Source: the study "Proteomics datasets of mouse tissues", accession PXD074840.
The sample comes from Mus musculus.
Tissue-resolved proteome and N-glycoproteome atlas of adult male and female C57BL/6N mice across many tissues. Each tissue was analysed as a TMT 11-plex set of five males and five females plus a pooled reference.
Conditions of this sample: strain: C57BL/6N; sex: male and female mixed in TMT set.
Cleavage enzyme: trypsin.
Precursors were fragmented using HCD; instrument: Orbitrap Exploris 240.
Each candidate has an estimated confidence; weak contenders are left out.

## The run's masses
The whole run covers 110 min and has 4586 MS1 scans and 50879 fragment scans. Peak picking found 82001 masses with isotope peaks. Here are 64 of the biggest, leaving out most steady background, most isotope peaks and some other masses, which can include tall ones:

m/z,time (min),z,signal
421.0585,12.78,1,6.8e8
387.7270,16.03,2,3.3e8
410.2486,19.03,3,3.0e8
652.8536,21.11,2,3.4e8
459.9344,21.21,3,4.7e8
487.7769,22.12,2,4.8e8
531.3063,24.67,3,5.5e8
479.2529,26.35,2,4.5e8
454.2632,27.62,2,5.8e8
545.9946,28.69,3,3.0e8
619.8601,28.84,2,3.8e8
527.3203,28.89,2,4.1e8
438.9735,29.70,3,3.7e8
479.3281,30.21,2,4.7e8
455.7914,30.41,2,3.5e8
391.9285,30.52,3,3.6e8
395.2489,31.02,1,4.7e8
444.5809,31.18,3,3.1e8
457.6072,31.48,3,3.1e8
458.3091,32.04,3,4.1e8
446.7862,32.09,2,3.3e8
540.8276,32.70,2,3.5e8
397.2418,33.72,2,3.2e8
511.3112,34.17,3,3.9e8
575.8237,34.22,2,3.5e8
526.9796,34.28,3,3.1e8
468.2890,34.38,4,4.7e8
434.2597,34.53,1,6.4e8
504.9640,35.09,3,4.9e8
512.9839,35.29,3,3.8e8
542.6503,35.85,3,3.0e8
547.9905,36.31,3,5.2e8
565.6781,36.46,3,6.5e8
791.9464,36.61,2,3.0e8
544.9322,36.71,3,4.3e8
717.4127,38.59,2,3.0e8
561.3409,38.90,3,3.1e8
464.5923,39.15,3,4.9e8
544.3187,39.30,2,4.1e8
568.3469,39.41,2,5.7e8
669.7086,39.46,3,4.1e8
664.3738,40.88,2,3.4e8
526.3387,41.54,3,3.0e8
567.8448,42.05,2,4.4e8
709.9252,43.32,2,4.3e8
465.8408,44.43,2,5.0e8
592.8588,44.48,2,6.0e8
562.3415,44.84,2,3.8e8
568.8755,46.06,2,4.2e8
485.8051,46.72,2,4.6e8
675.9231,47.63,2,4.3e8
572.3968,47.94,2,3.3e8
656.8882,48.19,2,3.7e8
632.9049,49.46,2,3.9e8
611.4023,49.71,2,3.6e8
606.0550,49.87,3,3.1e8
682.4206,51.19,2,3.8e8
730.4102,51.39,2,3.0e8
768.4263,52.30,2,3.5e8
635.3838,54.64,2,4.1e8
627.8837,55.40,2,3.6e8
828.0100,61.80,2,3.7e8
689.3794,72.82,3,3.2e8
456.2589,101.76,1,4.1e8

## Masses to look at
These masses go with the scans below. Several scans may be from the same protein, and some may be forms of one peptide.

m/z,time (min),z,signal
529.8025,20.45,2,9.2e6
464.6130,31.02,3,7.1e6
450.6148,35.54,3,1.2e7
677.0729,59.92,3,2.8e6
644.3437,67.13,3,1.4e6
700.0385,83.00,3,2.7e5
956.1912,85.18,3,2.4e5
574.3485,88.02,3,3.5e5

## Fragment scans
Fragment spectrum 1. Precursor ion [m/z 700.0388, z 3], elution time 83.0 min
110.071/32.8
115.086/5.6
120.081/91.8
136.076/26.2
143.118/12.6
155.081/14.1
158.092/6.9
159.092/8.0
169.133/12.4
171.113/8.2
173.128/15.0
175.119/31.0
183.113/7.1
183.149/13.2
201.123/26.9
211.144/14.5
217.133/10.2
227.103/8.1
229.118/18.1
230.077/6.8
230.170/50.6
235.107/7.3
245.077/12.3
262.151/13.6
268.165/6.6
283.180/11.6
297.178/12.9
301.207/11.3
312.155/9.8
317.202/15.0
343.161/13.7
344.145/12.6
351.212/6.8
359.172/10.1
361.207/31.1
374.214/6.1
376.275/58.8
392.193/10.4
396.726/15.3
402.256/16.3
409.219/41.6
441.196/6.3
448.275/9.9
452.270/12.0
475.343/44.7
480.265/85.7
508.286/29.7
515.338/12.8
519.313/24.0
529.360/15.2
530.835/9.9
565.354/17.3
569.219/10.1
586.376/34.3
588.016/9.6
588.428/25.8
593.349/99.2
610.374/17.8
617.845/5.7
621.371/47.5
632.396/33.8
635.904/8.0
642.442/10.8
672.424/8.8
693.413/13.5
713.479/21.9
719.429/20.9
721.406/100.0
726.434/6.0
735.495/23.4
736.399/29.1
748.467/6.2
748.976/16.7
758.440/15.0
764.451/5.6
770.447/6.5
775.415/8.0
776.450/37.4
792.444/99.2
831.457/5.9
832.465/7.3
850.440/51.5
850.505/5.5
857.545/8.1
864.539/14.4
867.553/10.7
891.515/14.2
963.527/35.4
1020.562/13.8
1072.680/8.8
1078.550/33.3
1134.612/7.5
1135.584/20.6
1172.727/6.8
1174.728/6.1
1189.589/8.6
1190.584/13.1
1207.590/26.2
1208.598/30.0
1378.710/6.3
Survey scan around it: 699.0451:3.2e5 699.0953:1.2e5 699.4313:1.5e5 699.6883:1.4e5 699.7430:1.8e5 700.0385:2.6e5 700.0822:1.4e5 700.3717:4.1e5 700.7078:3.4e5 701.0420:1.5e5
Peptide call: (+229.16)-SYIQAVEDLNDLVFSR (confidence 0.99)
Interpreted peaks: 721.406 is b4 | 593.349 is b3 | 792.444 is b5 | 120.081 is immonium F | 480.265 is b2 | 850.440 is y7 | 230.170 is intact tag | 621.371 is y5 | 409.219 is y3 | 963.527 is y8 | 1078.550 is y9 | 175.119 is y1 | 1208.598 is y10 M+1 | 508.286 is y4 | 736.399 is y6 | 201.123 is internal VE-CO | 1207.590 is y10 | 136.076 is immonium Y | 1135.584 is b8 | 229.118 is internal VE | 565.354 is a3 | 317.202 is b1 | 891.515 is b6 | 1020.562 is b7 | 343.161 is internal DLN | 262.151 is y2 | 693.413 is a4 | 143.118 is internal AV-CO | 344.145 is internal VED | 245.077 is internal ED | 452.270 is a2 | 392.193 is y3-NH3 | 1189.589 is y10-H2O | 171.113 is internal AV | 775.415 is b5-NH3 | 235.107 is internal FS | 158.092 is y1-NH3 | 230.077 is internal ND | 764.451 is a5

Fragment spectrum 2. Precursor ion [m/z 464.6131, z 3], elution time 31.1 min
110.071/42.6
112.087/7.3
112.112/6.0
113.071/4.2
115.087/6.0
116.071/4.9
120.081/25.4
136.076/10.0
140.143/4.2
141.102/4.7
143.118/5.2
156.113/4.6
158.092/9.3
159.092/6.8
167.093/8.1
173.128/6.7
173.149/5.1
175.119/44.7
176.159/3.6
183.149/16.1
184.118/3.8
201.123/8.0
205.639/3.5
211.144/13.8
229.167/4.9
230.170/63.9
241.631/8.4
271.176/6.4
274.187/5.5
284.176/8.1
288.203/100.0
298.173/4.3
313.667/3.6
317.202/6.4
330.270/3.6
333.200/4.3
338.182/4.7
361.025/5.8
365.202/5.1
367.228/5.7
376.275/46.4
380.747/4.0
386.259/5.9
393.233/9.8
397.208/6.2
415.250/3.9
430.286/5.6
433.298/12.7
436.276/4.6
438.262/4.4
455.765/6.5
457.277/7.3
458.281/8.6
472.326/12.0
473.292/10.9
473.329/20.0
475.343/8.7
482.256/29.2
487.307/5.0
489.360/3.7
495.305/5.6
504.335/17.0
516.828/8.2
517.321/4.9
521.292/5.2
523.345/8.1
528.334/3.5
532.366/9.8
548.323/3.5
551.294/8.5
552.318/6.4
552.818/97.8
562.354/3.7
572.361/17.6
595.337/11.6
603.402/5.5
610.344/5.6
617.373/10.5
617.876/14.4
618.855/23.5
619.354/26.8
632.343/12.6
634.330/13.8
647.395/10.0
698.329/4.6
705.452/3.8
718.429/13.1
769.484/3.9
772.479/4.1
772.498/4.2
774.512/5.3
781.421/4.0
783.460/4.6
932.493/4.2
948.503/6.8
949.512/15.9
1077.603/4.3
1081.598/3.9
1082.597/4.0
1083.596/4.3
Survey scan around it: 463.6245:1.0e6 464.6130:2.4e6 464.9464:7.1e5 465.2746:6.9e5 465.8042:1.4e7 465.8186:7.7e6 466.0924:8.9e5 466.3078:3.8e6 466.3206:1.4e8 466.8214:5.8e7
Peptide call: (+229.16)-SLSDK(+229.16)DLR (confidence 0.99)
Interpreted peaks: 288.203 is y2 | 552.818 is b6(2+) | 230.170 is intact tag | 175.119 is y1 | 632.343 is b4 | 158.092 is y1-NH3 | 112.087 is immonium R-NH3 | 317.202 is b1 | 271.176 is y2-NH3 | 430.286 is b2 | 495.305 is b5(2+) | 517.321 is b3 | 438.262 is y5(2+) | 380.747 is y4(2+)

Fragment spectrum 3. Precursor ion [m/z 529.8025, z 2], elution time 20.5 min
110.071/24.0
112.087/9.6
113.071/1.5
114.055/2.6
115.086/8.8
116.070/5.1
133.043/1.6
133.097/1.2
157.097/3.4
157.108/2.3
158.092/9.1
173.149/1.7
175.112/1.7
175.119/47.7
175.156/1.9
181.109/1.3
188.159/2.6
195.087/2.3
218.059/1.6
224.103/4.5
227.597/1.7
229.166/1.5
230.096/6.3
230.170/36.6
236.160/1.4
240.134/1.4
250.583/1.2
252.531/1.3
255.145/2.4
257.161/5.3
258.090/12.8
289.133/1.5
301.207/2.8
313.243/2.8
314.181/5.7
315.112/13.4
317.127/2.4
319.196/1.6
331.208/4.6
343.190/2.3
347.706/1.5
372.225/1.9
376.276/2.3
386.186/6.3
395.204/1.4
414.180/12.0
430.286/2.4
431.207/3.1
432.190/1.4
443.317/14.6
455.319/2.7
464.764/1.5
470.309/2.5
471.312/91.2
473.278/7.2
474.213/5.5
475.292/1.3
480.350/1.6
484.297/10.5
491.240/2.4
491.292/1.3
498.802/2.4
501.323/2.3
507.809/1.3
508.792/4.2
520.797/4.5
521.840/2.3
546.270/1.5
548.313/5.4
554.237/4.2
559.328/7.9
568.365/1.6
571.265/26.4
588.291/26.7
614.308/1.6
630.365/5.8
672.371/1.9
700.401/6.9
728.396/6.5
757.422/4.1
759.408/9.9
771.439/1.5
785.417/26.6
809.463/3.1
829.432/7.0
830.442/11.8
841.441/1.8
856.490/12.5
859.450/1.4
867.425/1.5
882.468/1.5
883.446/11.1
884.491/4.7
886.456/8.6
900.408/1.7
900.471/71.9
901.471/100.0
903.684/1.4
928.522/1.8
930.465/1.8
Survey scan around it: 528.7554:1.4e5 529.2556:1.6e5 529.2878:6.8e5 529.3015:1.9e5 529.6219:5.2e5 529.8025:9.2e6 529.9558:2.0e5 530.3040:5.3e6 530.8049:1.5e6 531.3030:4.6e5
Peptide call: (+42.01)-AK(+229.16)PC(+57.02)GVR (confidence 0.99)
Interpreted peaks: 471.312 is b2 | 175.119 is y1 | 230.170 is intact tag | 588.291 is y5 | 785.417 is b5 | 571.265 is y5-NH3 | 443.317 is a2 | 315.112 is internal PC(+57.02)G | 856.490 is a6 | 414.180 is internal PC(+57.02)GV | 112.087 is immonium R-NH3 | 158.092 is y1-NH3 | 473.278 is y6(2+) | 700.401 is a4 | 728.396 is b4 | 314.181 is y3-NH3 | 474.213 is y4-NH3 | 257.161 is y2-NH3 | 884.491 is b6 | 331.208 is y3 | 520.797 is parent-H2O(2+) | 757.422 is a5 | 114.055 is b1 | 317.127 is internal C(+57.02)GV | 491.240 is y4 | 157.108 is y1-H2O | 672.371 is internal K(+229.16)PC(+57.02)G | 928.522 is y6-NH3 | 133.043 is immonium C(cam) | 568.365 is b3 | 464.764 is y6-NH3(2+)

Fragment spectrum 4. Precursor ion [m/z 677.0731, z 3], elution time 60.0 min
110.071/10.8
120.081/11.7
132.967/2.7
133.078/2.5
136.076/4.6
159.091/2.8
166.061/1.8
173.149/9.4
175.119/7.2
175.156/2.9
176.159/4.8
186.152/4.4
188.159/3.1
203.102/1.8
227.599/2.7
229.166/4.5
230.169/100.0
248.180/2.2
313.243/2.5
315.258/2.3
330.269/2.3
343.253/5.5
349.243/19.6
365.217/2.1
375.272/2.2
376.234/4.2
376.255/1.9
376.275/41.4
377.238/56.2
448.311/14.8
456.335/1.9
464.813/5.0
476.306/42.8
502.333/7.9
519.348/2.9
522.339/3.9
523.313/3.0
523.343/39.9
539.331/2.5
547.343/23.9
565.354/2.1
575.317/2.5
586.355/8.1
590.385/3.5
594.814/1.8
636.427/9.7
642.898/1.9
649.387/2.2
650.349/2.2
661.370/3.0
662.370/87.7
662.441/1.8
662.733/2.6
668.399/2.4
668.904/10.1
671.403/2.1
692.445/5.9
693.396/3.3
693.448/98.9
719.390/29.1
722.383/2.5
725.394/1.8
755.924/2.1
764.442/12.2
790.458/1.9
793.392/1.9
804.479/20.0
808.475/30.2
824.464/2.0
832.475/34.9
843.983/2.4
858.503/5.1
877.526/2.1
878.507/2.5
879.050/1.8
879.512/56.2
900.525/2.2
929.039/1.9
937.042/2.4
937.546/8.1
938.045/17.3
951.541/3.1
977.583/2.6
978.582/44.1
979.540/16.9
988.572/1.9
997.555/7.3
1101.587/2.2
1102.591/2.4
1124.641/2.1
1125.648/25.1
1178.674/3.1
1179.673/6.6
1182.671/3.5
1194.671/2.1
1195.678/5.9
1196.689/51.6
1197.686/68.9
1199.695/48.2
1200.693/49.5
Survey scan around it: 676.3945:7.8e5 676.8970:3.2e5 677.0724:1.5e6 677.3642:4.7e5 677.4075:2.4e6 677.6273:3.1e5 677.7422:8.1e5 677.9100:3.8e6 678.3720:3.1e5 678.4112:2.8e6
Peptide call: (+229.16)-ILK(+229.16)DQDLQDILTR (confidence 0.90)
Interpreted peaks: 230.169 is intact tag | 764.442 is b9(2+) | 586.355 is b6(2+) | 502.333 is y4 | 175.119 is y1 | 343.253 is b1 | 858.503 is y7 | 464.813 is b4(2+) | 1102.591 is y9 M+1 | 843.983 is y12(2+) | 315.258 is a1 | 1101.587 is y9 | 877.526 is b11(2+) | 755.924 is b9-NH3(2+) | 671.403 is parent-NH3(3+) | 456.335 is b2 | 642.898 is b7(2+)
Further peaks fit a co-eluting peptide: (+229.16)-FVADGIFK(+229.16)/2 at m/z 677.91, with 376.275 is y1 | 476.306 is b2 | 523.343 is y2 | 547.343 is b3 | 636.427 is y3 | 662.370 is b4 | 693.448 is y4 | 719.390 is b5 | 808.475 is y5 | 832.475 is b6 | 879.512 is y6 | 978.582 is y7 | 979.540 is b7

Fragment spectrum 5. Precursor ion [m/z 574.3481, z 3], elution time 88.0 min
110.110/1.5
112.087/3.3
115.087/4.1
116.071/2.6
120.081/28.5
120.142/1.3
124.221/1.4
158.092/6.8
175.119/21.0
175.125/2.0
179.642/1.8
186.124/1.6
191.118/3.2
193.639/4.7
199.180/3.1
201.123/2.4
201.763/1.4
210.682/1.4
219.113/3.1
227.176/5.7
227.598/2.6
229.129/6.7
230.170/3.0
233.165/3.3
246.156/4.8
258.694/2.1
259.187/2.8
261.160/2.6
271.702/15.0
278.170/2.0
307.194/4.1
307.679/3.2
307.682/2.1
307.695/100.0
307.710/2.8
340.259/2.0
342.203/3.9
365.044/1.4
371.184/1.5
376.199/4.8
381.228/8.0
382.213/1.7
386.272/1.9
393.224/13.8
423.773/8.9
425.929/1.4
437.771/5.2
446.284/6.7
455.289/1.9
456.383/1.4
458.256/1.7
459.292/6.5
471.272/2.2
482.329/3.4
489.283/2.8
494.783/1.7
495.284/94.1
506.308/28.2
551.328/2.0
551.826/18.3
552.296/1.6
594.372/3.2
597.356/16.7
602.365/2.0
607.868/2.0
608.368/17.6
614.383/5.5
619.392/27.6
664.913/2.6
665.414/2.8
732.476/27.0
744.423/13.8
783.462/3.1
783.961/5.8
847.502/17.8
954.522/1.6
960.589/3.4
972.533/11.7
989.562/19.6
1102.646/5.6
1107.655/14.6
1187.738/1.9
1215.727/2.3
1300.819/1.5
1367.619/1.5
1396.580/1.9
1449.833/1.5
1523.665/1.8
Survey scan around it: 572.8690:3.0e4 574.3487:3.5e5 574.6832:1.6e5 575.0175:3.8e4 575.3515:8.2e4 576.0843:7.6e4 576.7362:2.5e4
Peptide call: (+229.16)-RLDFLDILLFAR (confidence 0.99)
Interpreted peaks: 307.695 is b3(2+) | 495.284 is b6(2+) | 120.081 is immonium F | 506.308 is y4 | 619.392 is y5 | 732.476 is y6 | 175.119 is y1 | 989.562 is b6 | 551.826 is b7(2+) | 847.502 is y7 | 608.368 is b8(2+) | 597.356 is b3-NH3 | 1107.655 is y9 | 744.423 is b4-NH3 | 393.224 is y3 | 972.533 is b6-NH3 | 381.228 is b4(2+) | 158.092 is y1-NH3 | 229.129 is y2-NH3 | 227.176 is internal IL | 1102.646 is b7 | 614.383 is b3 | 437.771 is b5(2+) | 246.156 is y2 | 376.199 is y3-NH3 | 193.639 is b1(2+) | 342.203 is internal LDI | 482.329 is b2-NH3 | 960.589 is y8 | 112.087 is immonium R-NH3 | 233.165 is internal FL-CO | 191.118 is internal FA-CO | 219.113 is internal FA | 199.180 is internal IL-CO | 230.170 is intact tag | 665.414 is b9(2+) M+1 | 489.283 is y4-NH3 | 664.913 is b9(2+) | 261.160 is internal FL | 1215.727 is b8 | 602.365 is y5-NH3 | 340.259 is internal ILL | 386.272 is b1 | 1187.738 is a8 | 455.289 is internal LDIL

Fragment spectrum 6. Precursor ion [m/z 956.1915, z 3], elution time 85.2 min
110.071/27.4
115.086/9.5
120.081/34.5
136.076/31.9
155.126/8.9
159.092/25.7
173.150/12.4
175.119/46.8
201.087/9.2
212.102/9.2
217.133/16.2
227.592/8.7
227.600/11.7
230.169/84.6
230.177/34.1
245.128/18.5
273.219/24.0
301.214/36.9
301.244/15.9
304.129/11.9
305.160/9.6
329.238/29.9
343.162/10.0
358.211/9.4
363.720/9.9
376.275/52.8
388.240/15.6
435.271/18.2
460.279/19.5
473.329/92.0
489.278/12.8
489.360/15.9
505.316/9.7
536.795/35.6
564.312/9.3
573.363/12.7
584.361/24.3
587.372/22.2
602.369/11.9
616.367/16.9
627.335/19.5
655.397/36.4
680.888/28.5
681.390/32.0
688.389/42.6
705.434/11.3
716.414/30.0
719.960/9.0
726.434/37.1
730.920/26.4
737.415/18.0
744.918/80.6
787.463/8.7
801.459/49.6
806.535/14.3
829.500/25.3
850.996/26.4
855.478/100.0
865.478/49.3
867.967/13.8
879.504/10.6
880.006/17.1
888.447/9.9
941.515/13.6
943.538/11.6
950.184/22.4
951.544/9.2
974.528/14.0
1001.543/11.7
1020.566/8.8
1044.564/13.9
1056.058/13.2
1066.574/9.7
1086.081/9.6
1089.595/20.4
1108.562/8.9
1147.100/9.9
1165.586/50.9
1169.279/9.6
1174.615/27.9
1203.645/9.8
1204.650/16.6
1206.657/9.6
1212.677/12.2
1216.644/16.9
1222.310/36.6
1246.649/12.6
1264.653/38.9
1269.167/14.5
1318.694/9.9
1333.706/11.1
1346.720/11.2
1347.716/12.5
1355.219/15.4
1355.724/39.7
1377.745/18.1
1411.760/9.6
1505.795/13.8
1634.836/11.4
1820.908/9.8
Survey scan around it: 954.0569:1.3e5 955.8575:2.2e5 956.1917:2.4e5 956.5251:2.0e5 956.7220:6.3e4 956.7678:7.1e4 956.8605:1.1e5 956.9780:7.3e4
Peptide call: (+229.16)-VMLDK(+229.16)WEQIVGQDSTLEIFR isolated at M+1 (confidence 0.99)
Interpreted peaks: 230.169 is intact tag | 744.918 is b8(2+) | 1165.586 is y10 | 801.459 is b9(2+) | 865.478 is y7 | 175.119 is y1 | 688.389 is b4 | 1264.653 is y11 | 120.081 is immonium F | 681.390 is b7(2+) M+1 | 329.238 is b1 | 680.888 is b7(2+) | 850.996 is b10(2+) | 159.092 is immonium W | 950.184 is parent-NH3(3+) | 1089.595 is y16(2+) | 460.279 is b2 | 435.271 is y3 | 1377.745 is y12 | 880.006 is b11(2+) M+1 | 616.367 is b6(2+) | 301.244 is a1 | 1269.167 is y19(2+) | 1044.564 is b14(2+) | 1505.795 is y13 | 573.363 is b3 | 1246.649 is y11-H2O | 943.538 is b12(2+) | 1634.836 is y14 | 879.504 is b11(2+) | 1147.100 is y17(2+) | 1820.908 is y15 | 1203.645 is y18(2+) | 305.160 is y2-NH3 | 1086.081 is b15-H2O(2+) | 564.312 is y4 | 1108.562 is y9

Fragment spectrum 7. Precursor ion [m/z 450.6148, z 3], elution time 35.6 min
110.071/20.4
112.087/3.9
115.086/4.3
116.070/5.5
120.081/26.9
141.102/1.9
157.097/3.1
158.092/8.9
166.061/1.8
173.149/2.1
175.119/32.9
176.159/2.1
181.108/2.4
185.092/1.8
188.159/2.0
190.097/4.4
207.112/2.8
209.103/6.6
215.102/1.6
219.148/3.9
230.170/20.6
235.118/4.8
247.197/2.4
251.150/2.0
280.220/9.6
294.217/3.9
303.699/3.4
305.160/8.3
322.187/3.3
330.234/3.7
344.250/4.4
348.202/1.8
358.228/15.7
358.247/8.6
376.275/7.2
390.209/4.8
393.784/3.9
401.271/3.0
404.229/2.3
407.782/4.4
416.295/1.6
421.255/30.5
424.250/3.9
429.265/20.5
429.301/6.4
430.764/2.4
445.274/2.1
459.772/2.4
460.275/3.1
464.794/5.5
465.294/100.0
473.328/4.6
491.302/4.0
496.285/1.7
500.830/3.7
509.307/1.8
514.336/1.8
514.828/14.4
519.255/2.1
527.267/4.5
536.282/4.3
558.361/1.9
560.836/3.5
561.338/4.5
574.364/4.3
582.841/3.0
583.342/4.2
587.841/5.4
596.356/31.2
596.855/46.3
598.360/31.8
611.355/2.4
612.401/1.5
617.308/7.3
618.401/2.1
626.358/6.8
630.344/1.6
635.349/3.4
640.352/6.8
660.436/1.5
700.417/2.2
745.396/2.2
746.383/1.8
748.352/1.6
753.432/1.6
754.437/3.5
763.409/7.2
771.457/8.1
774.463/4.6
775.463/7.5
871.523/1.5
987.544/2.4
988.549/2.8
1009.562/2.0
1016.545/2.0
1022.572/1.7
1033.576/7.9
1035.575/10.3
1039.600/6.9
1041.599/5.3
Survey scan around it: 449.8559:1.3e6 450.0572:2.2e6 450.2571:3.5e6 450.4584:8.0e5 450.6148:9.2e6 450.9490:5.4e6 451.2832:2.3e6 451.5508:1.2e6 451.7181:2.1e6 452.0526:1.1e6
Peptide call: (+229.16)-K(+229.16)QVDVFR (confidence 0.99)
Interpreted peaks: 465.294 is b4(2+) | 175.119 is y1 | 421.255 is y3 | 120.081 is immonium F | 230.170 is intact tag | 514.828 is b5(2+) | 158.092 is y1-NH3 | 358.247 is b2(2+) | 305.160 is y2-NH3 | 763.409 is y6 | 407.782 is b3(2+) | 536.282 is y4 | 112.087 is immonium R-NH3 | 294.217 is b1(2+) | 635.349 is y5 | 322.187 is y2 | 404.229 is y3-NH3 | 745.396 is y6-H2O | 519.255 is y4-NH3 | 746.383 is y6-NH3
Further peaks fit a co-eluting peptide: (+229.16)-QAPAPTAHAALPHLLHASGR/5 at m/z 449.86, with 390.209 is y4 | 429.265 is b2 | 527.267 is y5 | 640.352 is y6 | 753.432 is y7 | 987.544 is y9

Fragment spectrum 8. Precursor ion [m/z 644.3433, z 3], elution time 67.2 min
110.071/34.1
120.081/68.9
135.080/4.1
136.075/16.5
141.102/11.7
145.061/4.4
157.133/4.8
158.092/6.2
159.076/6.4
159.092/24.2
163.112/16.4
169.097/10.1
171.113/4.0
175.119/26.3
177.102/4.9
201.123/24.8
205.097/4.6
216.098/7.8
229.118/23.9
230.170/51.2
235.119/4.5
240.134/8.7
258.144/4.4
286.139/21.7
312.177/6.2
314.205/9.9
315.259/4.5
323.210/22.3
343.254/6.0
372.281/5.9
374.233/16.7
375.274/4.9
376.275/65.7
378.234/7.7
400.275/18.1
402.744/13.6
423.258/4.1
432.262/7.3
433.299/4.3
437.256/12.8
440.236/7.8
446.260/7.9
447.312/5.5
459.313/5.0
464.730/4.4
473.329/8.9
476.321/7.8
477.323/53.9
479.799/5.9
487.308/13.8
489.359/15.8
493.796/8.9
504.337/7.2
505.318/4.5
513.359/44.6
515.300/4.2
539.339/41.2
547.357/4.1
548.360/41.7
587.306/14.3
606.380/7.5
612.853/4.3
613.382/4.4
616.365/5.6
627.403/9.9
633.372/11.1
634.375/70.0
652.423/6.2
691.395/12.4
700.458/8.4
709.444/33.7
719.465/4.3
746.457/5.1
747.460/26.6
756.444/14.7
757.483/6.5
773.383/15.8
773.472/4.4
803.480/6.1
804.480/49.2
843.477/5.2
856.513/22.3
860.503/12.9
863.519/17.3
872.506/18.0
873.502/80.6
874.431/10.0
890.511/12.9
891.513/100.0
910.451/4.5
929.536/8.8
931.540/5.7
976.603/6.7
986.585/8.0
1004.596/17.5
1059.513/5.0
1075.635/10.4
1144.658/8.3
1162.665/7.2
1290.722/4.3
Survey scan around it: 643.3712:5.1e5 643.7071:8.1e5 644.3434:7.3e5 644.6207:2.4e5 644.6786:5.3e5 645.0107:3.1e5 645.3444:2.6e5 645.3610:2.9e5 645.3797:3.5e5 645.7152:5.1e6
Peptide call: (+229.16)-GLLMLDGQTWFQHR (confidence 0.99)
Interpreted peaks: 120.081 is immonium F | 230.170 is intact tag | 513.359 is b3 | 110.071 is immonium H | 175.119 is y1 | 159.092 is immonium W | 286.139 is internal LDG | 400.275 is b2 | 872.506 is b6 | 773.383 is y5 | 587.306 is y4 | 874.431 is y6 | 929.536 is b7 | 440.236 is y3 | 757.483 is b5 | 158.092 is y1-NH3 | 312.177 is y2 | 372.281 is a2 | 1059.513 is y8

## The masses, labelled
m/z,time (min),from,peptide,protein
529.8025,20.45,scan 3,(+42.01)-AK(+229.16)PC(+57.02)GVR,Psme2
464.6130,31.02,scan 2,(+229.16)-SLSDK(+229.16)DLR,Cyp4a12a (or a close relative)
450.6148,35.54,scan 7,(+229.16)-K(+229.16)QVDVFR,Psme2
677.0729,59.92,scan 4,(+229.16)-ILK(+229.16)DQDLQDILTR,Cyp4a12a (or a close relative)
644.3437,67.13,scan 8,(+229.16)-GLLMLDGQTWFQHR,Cyp4a12a
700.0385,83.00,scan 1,(+229.16)-SYIQAVEDLNDLVFSR,Cyp4a12a
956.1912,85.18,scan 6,(+229.16)-VMLDK(+229.16)WEQIVGQDSTLEIFR isolated at M+1,Cyp4a12a
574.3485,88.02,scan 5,(+229.16)-RLDFLDILLFAR,Cyp4a12a (or a close relative)

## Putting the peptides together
- Scans 1, 2, 4, 5, 6 and 8: 6 peptides of Cytochrome P450 4A12A (Cyp4a12a, Q91WL5). These scans cover residues 64-76, 128-141, 166-185, 214-229, 286-297 and 303-310 of its 508 residues. 3 of the peptides could also come from a close relative.
- Scans 3 and 7: 2 peptides of Proteasome activator complex subunit 2 (Psme2, P97372). These scans cover residues 2-8 and 15-21 of its 239 residues.